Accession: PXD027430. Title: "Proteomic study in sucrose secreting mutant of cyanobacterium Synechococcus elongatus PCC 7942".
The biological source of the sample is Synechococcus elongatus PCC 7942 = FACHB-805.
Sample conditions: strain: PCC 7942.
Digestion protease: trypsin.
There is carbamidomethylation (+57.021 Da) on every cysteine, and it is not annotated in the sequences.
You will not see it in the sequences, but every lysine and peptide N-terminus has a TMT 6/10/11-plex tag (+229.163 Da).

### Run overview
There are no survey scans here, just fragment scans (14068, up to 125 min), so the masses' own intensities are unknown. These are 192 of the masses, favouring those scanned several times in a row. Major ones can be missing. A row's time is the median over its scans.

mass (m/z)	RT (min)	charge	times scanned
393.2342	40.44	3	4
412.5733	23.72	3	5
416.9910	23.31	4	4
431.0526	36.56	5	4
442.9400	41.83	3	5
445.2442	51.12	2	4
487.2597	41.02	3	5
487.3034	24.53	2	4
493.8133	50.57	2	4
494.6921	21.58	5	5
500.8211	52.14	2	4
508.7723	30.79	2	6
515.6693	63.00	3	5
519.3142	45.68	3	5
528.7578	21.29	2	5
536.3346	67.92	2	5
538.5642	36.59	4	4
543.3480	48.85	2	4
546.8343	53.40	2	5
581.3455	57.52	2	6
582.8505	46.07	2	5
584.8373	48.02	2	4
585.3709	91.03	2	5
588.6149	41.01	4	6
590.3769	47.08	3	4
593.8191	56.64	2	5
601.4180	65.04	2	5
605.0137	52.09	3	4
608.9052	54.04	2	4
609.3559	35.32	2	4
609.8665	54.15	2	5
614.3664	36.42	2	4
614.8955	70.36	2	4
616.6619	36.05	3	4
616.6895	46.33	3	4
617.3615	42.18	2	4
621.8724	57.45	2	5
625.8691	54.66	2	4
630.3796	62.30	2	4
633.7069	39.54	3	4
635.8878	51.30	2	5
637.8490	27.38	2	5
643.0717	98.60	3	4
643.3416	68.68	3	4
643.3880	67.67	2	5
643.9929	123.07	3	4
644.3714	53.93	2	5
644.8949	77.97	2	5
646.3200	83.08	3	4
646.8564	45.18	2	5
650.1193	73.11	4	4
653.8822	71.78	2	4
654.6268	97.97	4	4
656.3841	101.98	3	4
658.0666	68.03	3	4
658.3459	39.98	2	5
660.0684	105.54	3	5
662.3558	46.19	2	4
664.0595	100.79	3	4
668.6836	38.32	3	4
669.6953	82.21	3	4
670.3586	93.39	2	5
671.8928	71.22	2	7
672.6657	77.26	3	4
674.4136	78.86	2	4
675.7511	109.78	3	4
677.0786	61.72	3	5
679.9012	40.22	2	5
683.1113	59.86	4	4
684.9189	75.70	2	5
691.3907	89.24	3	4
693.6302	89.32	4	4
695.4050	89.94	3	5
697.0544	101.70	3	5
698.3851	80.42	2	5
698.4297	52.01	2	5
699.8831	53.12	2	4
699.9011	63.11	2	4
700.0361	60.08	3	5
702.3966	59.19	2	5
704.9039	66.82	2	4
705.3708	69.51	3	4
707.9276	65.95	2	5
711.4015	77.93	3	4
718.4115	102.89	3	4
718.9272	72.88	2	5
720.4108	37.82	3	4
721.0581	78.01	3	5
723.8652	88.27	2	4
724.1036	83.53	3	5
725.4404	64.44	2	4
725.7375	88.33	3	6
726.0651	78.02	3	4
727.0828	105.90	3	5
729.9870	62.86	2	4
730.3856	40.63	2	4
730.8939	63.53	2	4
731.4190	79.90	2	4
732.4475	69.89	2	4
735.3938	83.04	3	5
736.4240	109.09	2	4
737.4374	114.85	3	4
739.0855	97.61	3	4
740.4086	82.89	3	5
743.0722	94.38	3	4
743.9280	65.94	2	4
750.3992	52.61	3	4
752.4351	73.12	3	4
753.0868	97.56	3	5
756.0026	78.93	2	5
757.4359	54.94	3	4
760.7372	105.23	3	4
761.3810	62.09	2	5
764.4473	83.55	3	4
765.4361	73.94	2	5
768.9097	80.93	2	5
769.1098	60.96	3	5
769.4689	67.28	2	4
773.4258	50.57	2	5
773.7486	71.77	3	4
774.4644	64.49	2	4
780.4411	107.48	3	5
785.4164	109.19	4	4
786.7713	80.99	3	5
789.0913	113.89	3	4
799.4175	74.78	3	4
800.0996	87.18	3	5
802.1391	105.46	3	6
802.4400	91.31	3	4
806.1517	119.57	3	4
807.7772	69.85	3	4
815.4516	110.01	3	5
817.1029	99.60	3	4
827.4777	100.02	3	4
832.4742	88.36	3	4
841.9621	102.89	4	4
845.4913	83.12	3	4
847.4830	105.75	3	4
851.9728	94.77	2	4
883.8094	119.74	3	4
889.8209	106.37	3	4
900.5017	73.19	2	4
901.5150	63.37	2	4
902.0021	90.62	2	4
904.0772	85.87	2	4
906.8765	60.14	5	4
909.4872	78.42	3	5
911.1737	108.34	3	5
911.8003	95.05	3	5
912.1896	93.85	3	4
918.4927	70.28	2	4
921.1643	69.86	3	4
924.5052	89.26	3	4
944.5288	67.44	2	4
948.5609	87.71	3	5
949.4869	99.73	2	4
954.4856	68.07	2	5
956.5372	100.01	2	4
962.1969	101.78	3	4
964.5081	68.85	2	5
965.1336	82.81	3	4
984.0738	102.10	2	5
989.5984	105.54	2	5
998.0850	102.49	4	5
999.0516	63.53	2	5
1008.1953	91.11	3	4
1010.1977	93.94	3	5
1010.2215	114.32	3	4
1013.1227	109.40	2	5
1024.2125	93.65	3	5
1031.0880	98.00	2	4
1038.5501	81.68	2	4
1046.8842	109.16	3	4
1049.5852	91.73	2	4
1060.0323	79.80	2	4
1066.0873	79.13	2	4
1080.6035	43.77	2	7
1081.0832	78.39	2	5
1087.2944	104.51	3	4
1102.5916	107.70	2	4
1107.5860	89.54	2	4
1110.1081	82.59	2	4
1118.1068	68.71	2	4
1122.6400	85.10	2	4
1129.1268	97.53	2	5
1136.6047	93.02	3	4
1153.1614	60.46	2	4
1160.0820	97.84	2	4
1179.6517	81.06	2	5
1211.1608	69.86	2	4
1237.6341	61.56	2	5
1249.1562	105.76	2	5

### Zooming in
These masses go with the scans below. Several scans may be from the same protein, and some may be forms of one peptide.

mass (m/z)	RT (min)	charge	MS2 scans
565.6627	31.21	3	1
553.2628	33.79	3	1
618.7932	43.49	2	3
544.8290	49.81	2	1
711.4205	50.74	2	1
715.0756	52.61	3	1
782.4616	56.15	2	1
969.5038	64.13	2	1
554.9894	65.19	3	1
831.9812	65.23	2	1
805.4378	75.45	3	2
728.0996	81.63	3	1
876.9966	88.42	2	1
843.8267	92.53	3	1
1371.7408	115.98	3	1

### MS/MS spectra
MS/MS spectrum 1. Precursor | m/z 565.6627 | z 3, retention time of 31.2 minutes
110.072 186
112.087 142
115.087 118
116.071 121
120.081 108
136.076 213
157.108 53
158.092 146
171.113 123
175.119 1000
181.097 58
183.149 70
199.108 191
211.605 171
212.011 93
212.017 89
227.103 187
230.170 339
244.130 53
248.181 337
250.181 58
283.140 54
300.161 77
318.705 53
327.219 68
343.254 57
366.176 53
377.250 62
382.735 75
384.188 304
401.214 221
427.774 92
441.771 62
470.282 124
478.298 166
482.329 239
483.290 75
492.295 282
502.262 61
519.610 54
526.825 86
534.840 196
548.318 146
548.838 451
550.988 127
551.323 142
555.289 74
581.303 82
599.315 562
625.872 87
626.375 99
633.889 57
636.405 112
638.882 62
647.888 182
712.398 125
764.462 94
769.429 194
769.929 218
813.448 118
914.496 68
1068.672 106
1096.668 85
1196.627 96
Ions assigned: immonium R-NH3 (112.087) | y_1-H2O (157.108) | y_1-NH3 (158.092) | internal PT-CO (171.113) | y_1 (175.119) | internal PT-H2O (181.097) | internal PT (199.108) | internal PE (227.103) | intact tag (230.170) | b_2++ (250.181) | internal PGQ (283.140) | y_5++ (300.161) | b_4-NH3++ (318.705) | b_4++ (327.219) | b_1 (343.254) | b_5-NH3++ (382.735) | y_3-NH3 (384.188) | y_3 (401.214) | b_6++ (441.771) | b_2-NH3 (482.329) | b_7-H2O++ (483.290) | b_7++ (492.295) | y_4 (502.262) | b_8++ (548.838) | y_5-H2O (581.303) | y_5 (599.315) | b_4-NH3 (636.405) | b_10-H2O++ (638.882) | b_10++ (647.888) | y_6 (712.398) | b_5-NH3 (764.462) | y_7 (813.448) | y_8 (914.496) | a_8 (1068.672) | b_8 (1096.668) | y_11 (1196.627)
Interpretation: LRPGQTTLPTPER
P(correct): 99%
Also possible: none in contention
From: FecR protein domain-containing protein (Synpcc7942_2196, Q31L43)

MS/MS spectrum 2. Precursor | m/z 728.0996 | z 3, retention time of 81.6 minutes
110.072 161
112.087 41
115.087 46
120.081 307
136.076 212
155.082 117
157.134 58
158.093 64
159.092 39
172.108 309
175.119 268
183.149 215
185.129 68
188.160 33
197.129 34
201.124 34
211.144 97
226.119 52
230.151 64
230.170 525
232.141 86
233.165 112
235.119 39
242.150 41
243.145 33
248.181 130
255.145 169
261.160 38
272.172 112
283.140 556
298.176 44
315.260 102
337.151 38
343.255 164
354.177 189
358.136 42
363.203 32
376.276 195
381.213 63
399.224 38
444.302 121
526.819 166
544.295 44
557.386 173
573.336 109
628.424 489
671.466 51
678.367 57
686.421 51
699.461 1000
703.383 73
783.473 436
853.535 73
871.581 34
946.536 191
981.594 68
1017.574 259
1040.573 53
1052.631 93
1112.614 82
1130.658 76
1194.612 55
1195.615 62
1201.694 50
Ions assigned: immonium R-NH3 (112.087) | immonium Y (136.076) | internal PG (155.082) | internal IA-CO (157.134) | y_1-NH3 (158.093) | y_1 (175.119) | internal PI-CO (183.149) | internal IA (185.129) | internal IS (201.124) | internal PI (211.144) | internal APG (226.119) | intact tag (230.170) | y_2-NH3 (255.145) | y_2 (272.172) | internal PGQ (283.140) | internal PIS (298.176) | a_1 (315.260) | b_1 (343.255) | internal APGQ (354.177) | internal PIST (399.224) | b_2 (444.302) | b_3 (557.386) | y_5 (573.336) | b_4 (628.424) | a_5 (671.466) | y_6 (686.421) | b_5 (699.461) | y_7 (783.473) | b_7 (853.535) | y_8 (946.536) | b_8 (981.594) | y_9 (1017.574) | b_9 (1052.631) | y_10 (1130.658) | y_11 (1201.694)
Interpretation: LTIAAPGQAIAYPISTLPR
P(correct): 99%
Also possible: none in contention
From: DUF3370 domain-containing protein (Synpcc7942_1482, Q31N57)

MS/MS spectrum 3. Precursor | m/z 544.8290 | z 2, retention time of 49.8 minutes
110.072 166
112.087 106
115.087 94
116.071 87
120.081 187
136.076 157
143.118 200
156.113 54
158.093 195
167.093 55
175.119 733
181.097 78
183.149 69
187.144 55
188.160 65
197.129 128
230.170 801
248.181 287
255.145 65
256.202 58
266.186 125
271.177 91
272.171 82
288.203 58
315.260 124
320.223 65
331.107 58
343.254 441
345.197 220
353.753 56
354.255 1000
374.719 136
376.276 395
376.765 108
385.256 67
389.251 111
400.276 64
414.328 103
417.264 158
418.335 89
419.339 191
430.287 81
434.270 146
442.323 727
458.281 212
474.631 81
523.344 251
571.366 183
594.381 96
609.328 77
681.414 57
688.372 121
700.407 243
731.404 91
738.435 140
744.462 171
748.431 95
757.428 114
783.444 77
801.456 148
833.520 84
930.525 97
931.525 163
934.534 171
Ions assigned: immonium R-NH3 (112.087) | y_1-NH3 (158.093) | y_1 (175.119) | intact tag (230.170) | y_2-NH3 (271.177) | y_2 (288.203) | b_1 (345.197) | y_3 (389.251) | a_2 (430.287) | b_2 (458.281) | b_3 (571.366) | b_4 (700.407) | y_6 (744.462) | b_5-H2O (783.444) | b_5 (801.456)
Interpretation: DIIETLR
P(correct): 75%
Also possible: DLLETLR, probability 25%
From: Aminotransferase (Synpcc7942_2258, Q31KY1)

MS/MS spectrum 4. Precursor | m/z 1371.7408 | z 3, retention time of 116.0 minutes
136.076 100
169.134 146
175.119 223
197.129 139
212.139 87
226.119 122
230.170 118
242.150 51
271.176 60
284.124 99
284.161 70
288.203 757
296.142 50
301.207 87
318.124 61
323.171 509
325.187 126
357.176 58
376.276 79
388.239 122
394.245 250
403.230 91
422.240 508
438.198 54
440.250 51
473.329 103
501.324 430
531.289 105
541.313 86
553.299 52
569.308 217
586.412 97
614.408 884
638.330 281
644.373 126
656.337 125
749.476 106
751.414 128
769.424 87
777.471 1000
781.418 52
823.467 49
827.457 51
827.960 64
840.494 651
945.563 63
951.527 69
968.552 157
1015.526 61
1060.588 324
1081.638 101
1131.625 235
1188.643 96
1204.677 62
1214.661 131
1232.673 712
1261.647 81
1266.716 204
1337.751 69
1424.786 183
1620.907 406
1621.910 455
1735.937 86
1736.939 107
Ions assigned: immonium Y (136.076) | internal PV-CO (169.134) | y_1 (175.119) | internal PV (197.129) | internal PQ (226.119) | intact tag (230.170) | internal QL (242.150) | y_2-NH3 (271.176) | internal PAD (284.124) | internal PVS (284.161) | y_2 (288.203) | b_1 (301.207) | internal PPQ (323.171) | internal PQV (325.187) | internal LQD (357.176) | b_2 (388.239) | y_3 (403.230) | internal PPQV (422.240) | a_3 (473.329) | b_3 (501.324) | y_4 (531.289) | internal PVLQD (553.299) | internal PPQVF (569.308) | a_4 (586.412) | b_4 (614.408) | y_5 (644.373) | internal PPQVFS (656.337) | a_5 (749.476) | b_5 (777.471) | y_7-NH3 (823.467) | y_7 (840.494) | b_7 (945.563) | y_8-NH3 (951.527) | y_8 (968.552) | b_8 (1060.588) | y_9 (1081.638) | b_9 (1131.625) | a_10 (1204.677) | b_10-H2O (1214.661) | b_10 (1232.673) | y_11 (1266.716) | y_12 (1337.751) | y_13 (1424.786) | y_15 (1620.907) | y_15 M+1 (1621.910) | y_16 (1735.937) | y_16 M+1 (1736.939)
Interpretation: ASLIYPADATPPQVFSIYTLDPVSAGQLQPVLQDLR
P(correct): 99%
Also possible: none in contention
From: DUF3370 domain-containing protein (Synpcc7942_1482, Q31N57)

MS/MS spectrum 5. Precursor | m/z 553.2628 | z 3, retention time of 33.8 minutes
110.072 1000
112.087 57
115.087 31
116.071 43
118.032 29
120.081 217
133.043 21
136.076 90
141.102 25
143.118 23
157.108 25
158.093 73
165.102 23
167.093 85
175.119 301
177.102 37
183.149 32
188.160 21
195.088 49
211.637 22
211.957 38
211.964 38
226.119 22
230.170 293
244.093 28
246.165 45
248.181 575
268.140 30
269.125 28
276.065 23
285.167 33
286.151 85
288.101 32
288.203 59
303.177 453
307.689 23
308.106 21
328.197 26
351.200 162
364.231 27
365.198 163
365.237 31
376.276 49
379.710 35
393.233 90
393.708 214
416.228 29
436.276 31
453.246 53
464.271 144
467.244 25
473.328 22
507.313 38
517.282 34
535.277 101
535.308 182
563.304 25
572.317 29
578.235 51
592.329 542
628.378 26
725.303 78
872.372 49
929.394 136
Ions assigned: immonium H (110.072) | immonium R-NH3 (112.087) | immonium F (120.081) | immonium C(cam) (133.043) | immonium Y (136.076) | y_1-H2O (157.108) | y_1-NH3 (158.093) | internal GH-CO (167.093) | y_1 (175.119) | internal GH (195.088) | intact tag (230.170) | internal DQ (244.093) | internal CD (276.065) | y_2-H2O (285.167) | y_2-NH3 (286.151) | y_2 (303.177) | internal FC (308.106) | b_5++ (365.198) | a_1 (365.237) | b_1 (393.233) | b_6++ (393.708) | a_2 (436.276) | b_2 (464.271) | b_7++ (467.244) | a_3 (507.313) | b_3 (535.308) | y_4 (578.235) | b_4 (592.329) | y_5 (725.303) | y_6 (872.372) | y_7 (929.394)
Interpretation: YAAGHGFFCDQR
P(correct): 99%
Also possible: none in contention
From: Carboxymethylenebutenolidase (Synpcc7942_0089, Q31S48)

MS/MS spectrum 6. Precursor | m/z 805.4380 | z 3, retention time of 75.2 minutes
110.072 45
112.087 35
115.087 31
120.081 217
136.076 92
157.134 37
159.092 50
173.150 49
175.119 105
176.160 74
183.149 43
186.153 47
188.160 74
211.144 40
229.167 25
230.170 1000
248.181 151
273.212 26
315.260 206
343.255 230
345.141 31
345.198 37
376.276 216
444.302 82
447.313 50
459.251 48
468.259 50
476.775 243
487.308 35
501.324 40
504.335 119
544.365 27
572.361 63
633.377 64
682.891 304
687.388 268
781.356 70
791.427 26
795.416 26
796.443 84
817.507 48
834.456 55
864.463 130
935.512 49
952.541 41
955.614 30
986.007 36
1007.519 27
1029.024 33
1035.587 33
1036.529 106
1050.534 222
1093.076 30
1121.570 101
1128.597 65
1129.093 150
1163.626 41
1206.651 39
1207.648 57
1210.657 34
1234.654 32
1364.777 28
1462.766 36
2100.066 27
Ions assigned: immonium R-NH3 (112.087) | immonium F (120.081) | immonium Y (136.076) | intact tag (230.170) | a_1 (315.260) | b_1 (343.255) | internal TGAD (345.141) | y_1 (376.276) | b_2 (444.302) | y_5-NH3++ (468.259) | y_5++ (476.775) | y_2-NH3 (487.308) | b_3 (501.324) | y_2 (504.335) | a_4 (544.365) | b_4 (572.361) | y_3 (633.377) | y_9++ (682.891) | b_5 (687.388) | y_4 (796.443) | b_6 (834.456) | y_12++ (864.463) | b_7 (935.512) | y_5 (952.541) | y_15++ (986.007) | y_16++ (1036.529) | b_8 (1050.534) | b_9 (1121.570) | y_7-NH3 (1163.626) | a_10 (1206.651) | precursor++ (1207.648) | b_10 (1234.654) | y_9 (1364.777) | b_12 (1462.766)
Interpretation: ITGADFTDAIIDRYEQK
P(correct): 99%
Also possible: none in contention
From: Pentapeptide repeat (Synpcc7942_1361, Q31NH8)

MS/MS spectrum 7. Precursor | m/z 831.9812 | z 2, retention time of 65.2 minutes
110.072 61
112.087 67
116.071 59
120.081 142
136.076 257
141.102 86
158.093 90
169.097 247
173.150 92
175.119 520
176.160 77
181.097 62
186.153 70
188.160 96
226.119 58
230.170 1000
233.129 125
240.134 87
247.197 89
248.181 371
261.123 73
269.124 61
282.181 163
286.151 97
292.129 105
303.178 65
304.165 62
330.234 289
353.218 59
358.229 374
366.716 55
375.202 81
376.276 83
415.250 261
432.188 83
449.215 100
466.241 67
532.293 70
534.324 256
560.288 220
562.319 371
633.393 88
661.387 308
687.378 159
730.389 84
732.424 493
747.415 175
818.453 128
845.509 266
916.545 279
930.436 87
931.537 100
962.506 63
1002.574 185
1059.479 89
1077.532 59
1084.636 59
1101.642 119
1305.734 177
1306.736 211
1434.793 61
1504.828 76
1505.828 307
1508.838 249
Ions assigned: immonium R-NH3 (112.087) | immonium F (120.081) | immonium Y (136.076) | internal AP-CO (141.102) | y_1-NH3 (158.093) | internal AP (169.097) | y_1 (175.119) | intact tag (230.170) | internal APA (240.134) | internal IAP (282.181) | y_2-NH3 (286.151) | internal YQ (292.129) | y_2 (303.178) | internal GFV (304.165) | a_1 (330.234) | internal AIAP (353.218) | b_1 (358.229) | internal GFVA (375.202) | b_2 (415.250) | y_3-NH3 (449.215) | y_3 (466.241) | a_3 (534.324) | b_3 (562.319) | a_4 (633.393) | b_4 (661.387) | y_6-NH3 (730.389) | b_5 (732.424) | y_6 (747.415) | y_7 (818.453) | b_6 (845.509) | b_7 (916.545) | y_8 (931.537) | y_9 (1002.574) | b_9 (1084.636) | y_10 (1101.642) | y_12 (1305.734) | y_12 M+1 (1306.736)
Interpretation: QGFVAIAPAIYQR
P(correct): 99%
Also possible: none in contention
From: Carboxymethylenebutenolidase (Synpcc7942_0089, Q31S48)

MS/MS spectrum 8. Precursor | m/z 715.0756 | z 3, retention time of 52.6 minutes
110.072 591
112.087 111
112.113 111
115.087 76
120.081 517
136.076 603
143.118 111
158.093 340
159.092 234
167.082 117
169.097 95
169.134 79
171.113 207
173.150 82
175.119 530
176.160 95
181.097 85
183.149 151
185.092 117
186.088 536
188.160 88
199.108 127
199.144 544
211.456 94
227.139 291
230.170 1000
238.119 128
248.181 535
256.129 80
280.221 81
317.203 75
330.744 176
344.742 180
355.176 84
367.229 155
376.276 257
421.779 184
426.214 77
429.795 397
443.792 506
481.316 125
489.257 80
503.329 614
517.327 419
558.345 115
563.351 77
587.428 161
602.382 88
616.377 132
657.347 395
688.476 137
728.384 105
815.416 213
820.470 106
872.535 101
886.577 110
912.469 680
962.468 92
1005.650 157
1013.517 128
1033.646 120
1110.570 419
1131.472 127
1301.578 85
Ions assigned: immonium R-NH3 (112.087) | immonium F (120.081) | y_1-NH3 (158.093) | immonium W (159.092) | y_1 (175.119) | intact tag (230.170) | internal PSA-H2O (238.119) | internal PSA (256.129) | b_2++ (344.742) | internal PAW (355.176) | internal APAW (426.214) | b_4++ (443.792) | y_4 (489.257) | b_5++ (517.327) | b_1 (587.428) | b_7++ (616.377) | y_6 (657.347) | b_2 (688.476) | y_7 (728.384) | y_8 (815.416) | b_4 (886.577) | y_9 (912.469) | a_5 (1005.650) | y_10 (1013.517) | b_5 (1033.646) | y_11 (1110.570)
Interpretation: KTPTFPTPSAPAWAGR
P(correct): 99%
Also possible: none in contention
From: Molecular chaperone DnaJ (Synpcc7942_0558, Q31QS9)

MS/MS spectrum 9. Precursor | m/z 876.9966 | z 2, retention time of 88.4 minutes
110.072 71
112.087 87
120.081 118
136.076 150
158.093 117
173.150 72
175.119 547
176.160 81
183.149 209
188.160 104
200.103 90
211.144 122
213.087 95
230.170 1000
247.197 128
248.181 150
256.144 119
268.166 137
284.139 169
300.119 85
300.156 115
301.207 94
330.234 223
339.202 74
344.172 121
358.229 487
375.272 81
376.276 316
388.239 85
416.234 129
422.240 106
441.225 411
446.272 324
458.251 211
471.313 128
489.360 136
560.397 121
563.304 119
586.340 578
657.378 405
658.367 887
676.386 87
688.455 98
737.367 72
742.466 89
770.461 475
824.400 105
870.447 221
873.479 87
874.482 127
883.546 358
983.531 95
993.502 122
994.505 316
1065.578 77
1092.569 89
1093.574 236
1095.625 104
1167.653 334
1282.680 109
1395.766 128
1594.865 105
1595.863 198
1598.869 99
Ions assigned: immonium R-NH3 (112.087) | y_1-NH3 (158.093) | y_1 (175.119) | internal LP-CO (183.149) | internal LP (211.144) | internal PD (213.087) | intact tag (230.170) | internal PW-CO (256.144) | internal PW (284.139) | internal PDS (300.119) | internal LDA (300.156) | a_1 (330.234) | y_2-NH3 (344.172) | b_1 (358.229) | y_3-NH3 (441.225) | y_3 (458.251) | b_2 (471.313) | b_3 (586.340) | b_4 (657.378) | y_5 (658.367) | a_5 (742.466) | b_5 (770.461) | y_7 (870.447) | b_6 (883.546) | y_8 (983.531) | b_8 (1095.625) | y_10 (1167.653) | y_11 (1282.680) | y_12 (1395.766)
Interpretation: QLDALLPDSLPWR
P(correct): 99%
Also possible: none in contention
From: Aminotransferase (Synpcc7942_2258, Q31KY1)
Probable second peptide in the scan: ETYNSLGVPIGATVQAIQAIK, 3+, precursor 877.84. Ions: y_1 (376.276) | y_2 (489.360) | y_3 (560.397) | y_4 (688.455) | b_4 (737.367) | b_5 (824.400) | b_7 (994.505) | b_8 (1093.574)

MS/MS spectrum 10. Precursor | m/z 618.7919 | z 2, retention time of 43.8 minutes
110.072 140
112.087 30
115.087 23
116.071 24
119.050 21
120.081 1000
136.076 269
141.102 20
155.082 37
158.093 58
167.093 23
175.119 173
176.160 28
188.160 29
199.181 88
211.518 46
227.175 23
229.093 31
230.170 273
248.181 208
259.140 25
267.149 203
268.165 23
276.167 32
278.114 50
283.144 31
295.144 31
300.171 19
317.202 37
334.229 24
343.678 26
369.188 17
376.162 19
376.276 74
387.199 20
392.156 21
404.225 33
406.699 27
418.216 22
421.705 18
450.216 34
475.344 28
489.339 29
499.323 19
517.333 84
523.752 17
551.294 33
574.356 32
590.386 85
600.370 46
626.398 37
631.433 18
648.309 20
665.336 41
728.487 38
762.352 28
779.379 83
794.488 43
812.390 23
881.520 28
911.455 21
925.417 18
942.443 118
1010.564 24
Ions assigned: none
Interpretation: none found

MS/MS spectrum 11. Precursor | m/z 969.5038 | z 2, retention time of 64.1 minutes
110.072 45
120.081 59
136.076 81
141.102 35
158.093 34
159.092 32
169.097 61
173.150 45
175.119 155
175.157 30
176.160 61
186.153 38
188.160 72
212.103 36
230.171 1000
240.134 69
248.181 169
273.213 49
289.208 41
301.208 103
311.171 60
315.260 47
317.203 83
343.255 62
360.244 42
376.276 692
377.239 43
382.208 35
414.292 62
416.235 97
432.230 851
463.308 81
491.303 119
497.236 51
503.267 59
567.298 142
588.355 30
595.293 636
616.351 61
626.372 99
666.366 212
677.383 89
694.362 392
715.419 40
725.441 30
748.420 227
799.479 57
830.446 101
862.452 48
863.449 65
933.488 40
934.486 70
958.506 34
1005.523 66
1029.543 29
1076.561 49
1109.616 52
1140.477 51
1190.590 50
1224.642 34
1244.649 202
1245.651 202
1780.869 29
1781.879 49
Ions assigned: immonium Y (136.076) | internal PA-CO (141.102) | immonium W (159.092) | internal PA (169.097) | intact tag (230.171) | internal PAA (240.134) | a_1 (289.208) | internal PAAA (311.171) | b_1 (317.203) | y_1 (376.276) | internal PAAAA (382.208) | b_2 (432.230) | y_2 (491.303) | internal PAAAAD (497.236) | y_7++ (503.267) | a_3 (567.298) | b_3 (595.293) | a_4 (666.366) | y_3 (677.383) | b_4 (694.362) | y_4 (748.420) | b_6 (862.452) | y_5 (863.449) | b_7 (933.488) | y_6 (934.486) | y_7 (1005.523) | y_8 (1076.561) | b_10 (1190.590) | y_10 (1244.649) | y_10 M+1 (1245.651)
Interpretation: SDYVPAAAADAWDK
P(correct): 99%
Also possible: none in contention
From: Carboxymethylenebutenolidase (Synpcc7942_0089, Q31S48)

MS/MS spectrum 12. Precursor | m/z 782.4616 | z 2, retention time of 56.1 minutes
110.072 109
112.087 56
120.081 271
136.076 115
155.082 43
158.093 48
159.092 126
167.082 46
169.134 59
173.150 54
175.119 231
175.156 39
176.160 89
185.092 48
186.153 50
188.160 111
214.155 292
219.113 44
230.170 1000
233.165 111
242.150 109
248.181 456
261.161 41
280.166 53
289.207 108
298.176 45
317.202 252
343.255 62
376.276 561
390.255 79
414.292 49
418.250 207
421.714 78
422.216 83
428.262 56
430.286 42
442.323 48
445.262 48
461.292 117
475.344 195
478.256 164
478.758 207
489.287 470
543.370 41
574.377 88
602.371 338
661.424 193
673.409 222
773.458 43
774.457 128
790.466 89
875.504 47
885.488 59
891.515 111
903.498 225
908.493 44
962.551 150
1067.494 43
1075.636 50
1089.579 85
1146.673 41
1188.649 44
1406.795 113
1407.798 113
Ions assigned: immonium W (159.092) | intact tag (230.170) | a_1 (289.207) | b_1 (317.202) | y_1 (376.276) | a_2 (390.255) | b_2 (418.250) | a_3 (461.292) | y_2 (475.344) | b_3 (489.287) | a_4 (574.377) | b_4 (602.371) | y_3 (661.424) | b_5 (673.409) | precursor-H2O++ (773.458) | b_6 (774.457) | y_4 (790.466) | a_7 (875.504) | b_7-H2O (885.488) | y_5 (891.515) | b_7 (903.498) | y_6 (962.551) | y_7 (1075.636) | b_8 (1089.579) | y_8 (1146.673) | b_9 (1188.649)
Interpretation: STAIATEWVK
P(correct): 99%
Also possible: none in contention
From: Carboxymethylenebutenolidase (Synpcc7942_0089, Q31S48)

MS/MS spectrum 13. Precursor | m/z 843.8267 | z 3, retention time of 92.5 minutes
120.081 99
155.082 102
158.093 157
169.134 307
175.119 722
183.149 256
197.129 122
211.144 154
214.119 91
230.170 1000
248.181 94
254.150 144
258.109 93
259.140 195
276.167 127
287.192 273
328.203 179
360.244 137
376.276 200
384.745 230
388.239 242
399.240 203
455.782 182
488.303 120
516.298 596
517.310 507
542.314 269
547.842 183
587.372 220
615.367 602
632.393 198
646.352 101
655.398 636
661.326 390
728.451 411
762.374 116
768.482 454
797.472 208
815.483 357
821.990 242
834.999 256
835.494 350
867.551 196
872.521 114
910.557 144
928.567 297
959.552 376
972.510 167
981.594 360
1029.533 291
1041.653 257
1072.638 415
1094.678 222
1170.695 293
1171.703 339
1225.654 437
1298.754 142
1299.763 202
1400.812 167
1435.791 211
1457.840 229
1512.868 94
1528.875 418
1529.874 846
Ions assigned: y_1-NH3 (158.093) | y_1 (175.119) | intact tag (230.170) | internal PVG (254.150) | y_2-NH3 (259.140) | y_2 (276.167) | b_3 (542.314) | b_4 (655.398) | y_6 (661.326) | y_7 (762.374) | b_5 (768.482) | b_6 (867.551) | y_9 (972.510) | b_7 (981.594) | y_10 (1029.533) | b_8 (1094.678) | y_12 (1225.654) | y_14 (1435.791)
Interpretation: SPQLLVNLPIPVGPLTPSSNTR
P(correct): 99%
Also possible: none in contention
From: DUF3370 domain-containing protein (Synpcc7942_1482, Q31N57)
Probable second peptide in the scan: GTQVISLLEQLTR, 2+, precursor 844.00. Ions: b_2 (388.239) | b_3 (516.298) | y_4 (517.310) | b_4 (615.367) | y_5 (646.352) | b_5 (728.451) | b_6 (815.483) | y_7 (872.521) | b_7 (928.567) | y_8 (959.552) | b_8 (1041.653) | y_9 (1072.638) | b_9 (1170.695) | y_10 (1171.703) | b_10 (1298.754) | y_11 (1299.763) | y_12 (1400.812)

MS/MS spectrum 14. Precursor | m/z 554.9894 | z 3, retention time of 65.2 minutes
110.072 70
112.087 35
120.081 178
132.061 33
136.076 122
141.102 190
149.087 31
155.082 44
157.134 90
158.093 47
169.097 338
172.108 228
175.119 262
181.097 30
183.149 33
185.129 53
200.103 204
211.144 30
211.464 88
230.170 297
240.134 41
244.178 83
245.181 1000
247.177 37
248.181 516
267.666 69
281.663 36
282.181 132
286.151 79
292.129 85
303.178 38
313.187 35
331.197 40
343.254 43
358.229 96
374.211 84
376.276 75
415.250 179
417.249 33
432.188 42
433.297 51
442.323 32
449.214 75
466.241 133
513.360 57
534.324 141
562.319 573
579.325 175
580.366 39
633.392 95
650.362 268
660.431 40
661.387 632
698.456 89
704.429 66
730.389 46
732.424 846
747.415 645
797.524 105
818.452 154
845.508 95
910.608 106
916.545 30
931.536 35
The same neutral mass as scan 7, in a different charge state and at about the same time. Recurring here: scan 7's b_6, b_7, y_1, y_2, y_3, y_6, y_7 and y_8.
Ions assigned: immonium R-NH3 (112.087) | immonium F (120.081) | immonium Y (136.076) | internal AP-CO (141.102) | internal AI-CO (157.134) | y_1-NH3 (158.093) | internal AP (169.097) | y_1 (175.119) | internal AI (185.129) | intact tag (230.170) | internal APA (240.134) | internal IAP (282.181) | y_2-NH3 (286.151) | internal YQ (292.129) | y_2 (303.178) | b_1 (358.229) | y_6++ (374.211) | b_2 (415.250) | y_3-NH3 (449.214) | y_3 (466.241) | a_3 (534.324) | b_3 (562.319) | y_4 (579.325) | a_4 (633.392) | y_5 (650.362) | b_4 (661.387) | a_5 (704.429) | y_6-NH3 (730.389) | b_5 (732.424) | y_6 (747.415) | y_7 (818.452) | b_6 (845.508) | b_7 (916.545) | y_8 (931.536)
Interpretation: QGFVAIAPAIYQR
P(correct): 99%
Also possible: none in contention
From: Carboxymethylenebutenolidase (Synpcc7942_0089, Q31S48)

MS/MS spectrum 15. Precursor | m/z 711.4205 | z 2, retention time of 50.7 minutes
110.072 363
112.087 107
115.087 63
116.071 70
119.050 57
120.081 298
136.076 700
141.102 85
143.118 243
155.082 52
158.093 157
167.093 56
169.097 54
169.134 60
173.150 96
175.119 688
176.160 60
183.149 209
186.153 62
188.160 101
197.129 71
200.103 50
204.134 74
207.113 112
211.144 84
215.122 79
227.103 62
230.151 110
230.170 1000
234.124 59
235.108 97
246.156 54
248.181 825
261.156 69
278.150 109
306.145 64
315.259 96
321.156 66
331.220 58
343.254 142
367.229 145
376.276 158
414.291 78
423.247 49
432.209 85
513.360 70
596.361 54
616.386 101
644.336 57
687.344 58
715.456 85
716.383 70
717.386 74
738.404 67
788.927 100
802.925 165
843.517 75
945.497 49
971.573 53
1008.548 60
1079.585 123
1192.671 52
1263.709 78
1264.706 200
Ions assigned: immonium R-NH3 (112.087) | immonium Y (136.076) | y_1-NH3 (158.093) | y_1 (175.119) | intact tag (230.170) | a_1 (315.259) | y_2-NH3 (321.156) | b_1 (343.254) | b_2 (414.291) | b_4 (616.386) | b_5 (715.456) | b_6 (843.517) | b_7 (971.573) | y_8 (1008.548) | y_9 (1079.585)
Interpretation: LATTVQQIYR
P(correct): 99%
Also possible: none in contention
From: Aminotransferase (Synpcc7942_2258, Q31KY1)

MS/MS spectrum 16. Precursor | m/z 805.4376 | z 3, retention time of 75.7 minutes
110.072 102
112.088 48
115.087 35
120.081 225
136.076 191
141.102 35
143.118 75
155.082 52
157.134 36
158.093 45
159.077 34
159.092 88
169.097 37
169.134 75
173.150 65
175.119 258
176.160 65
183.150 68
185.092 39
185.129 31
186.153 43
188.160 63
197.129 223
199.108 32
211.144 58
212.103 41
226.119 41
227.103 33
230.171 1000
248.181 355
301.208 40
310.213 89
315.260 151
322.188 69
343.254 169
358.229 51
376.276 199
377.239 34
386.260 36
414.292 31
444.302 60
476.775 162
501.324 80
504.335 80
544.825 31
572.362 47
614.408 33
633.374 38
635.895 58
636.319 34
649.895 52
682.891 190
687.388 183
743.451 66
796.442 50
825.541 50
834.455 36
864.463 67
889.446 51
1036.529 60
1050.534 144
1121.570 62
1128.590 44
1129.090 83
The same precursor as scan 6 and at about the same time. The peaks in common include that scan's y_1, y_2, y_3, y_4, y_5++, y_9++, y_12++ and y_16++.
Ions assigned: immonium R-NH3 (112.088) | immonium F (120.081) | immonium Y (136.076) | intact tag (230.171) | a_1 (315.260) | b_1 (343.254) | y_1 (376.276) | b_2 (444.302) | y_5++ (476.775) | b_3 (501.324) | y_2 (504.335) | b_4 (572.362) | y_3 (633.374) | y_9++ (682.891) | b_5 (687.388) | y_4 (796.442) | b_6 (834.455) | y_12++ (864.463) | y_16++ (1036.529) | b_8 (1050.534) | b_9 (1121.570)
Interpretation: ITGADFTDAIIDRYEQK
P(correct): 99%
Also possible: none in contention
From: Pentapeptide repeat (Synpcc7942_1361, Q31NH8)

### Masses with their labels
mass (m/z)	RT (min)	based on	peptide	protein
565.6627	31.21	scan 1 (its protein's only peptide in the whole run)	LRPGQTTLPTPER	FecR protein domain-containing protein (Q31L43) (rests on one peptide)
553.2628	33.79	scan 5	YAAGHGFFCDQR	Carboxymethylenebutenolidase (Q31S48)
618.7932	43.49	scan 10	unknown	-
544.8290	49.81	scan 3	DIIETLR (I or L uncertain)	Aminotransferase (Q31KY1)
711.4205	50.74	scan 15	LATTVQQIYR	Aminotransferase (Q31KY1)
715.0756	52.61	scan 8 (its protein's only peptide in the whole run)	KTPTFPTPSAPAWAGR	Molecular chaperone DnaJ (Q31QS9) (rests on one peptide)
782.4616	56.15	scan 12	STAIATEWVK	Carboxymethylenebutenolidase (Q31S48)
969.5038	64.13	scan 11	SDYVPAAAADAWDK	Carboxymethylenebutenolidase (Q31S48)
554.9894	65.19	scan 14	QGFVAIAPAIYQR	Carboxymethylenebutenolidase (Q31S48)
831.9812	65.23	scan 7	QGFVAIAPAIYQR	Carboxymethylenebutenolidase (Q31S48)
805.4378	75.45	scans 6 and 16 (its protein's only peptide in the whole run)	ITGADFTDAIIDRYEQK	Pentapeptide repeat (Q31NH8) (rests on one peptide)
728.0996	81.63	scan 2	LTIAAPGQAIAYPISTLPR	DUF3370 domain-containing protein (Q31N57)
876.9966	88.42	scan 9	QLDALLPDSLPWR	Aminotransferase (Q31KY1)
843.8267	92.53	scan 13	SPQLLVNLPIPVGPLTPSSNTR	DUF3370 domain-containing protein (Q31N57)
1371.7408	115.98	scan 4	ASLIYPADATPPQVFSIYTLDPVSAGQLQPVLQDLR	DUF3370 domain-containing protein (Q31N57)

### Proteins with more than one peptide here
- Scans 2, 4 and 13: 3 peptides of DUF3370 domain-containing protein (Synpcc7942_1482, Q31N57). These scans cover residues 228-249, 341-359 and 483-518 of its 521 residues.
- Scans 3, 9 and 15: 3 peptides of Aminotransferase (Synpcc7942_2258, Q31KY1). These scans cover residues 25-31, 326-338 and 412-421 of its 427 residues.
- Scans 5, 7, 11, 12 and 14: 4 peptides of Carboxymethylenebutenolidase (Synpcc7942_0089, Q31S48). These scans cover residues 2-11, 58-70 and 210-235 of its 244 residues.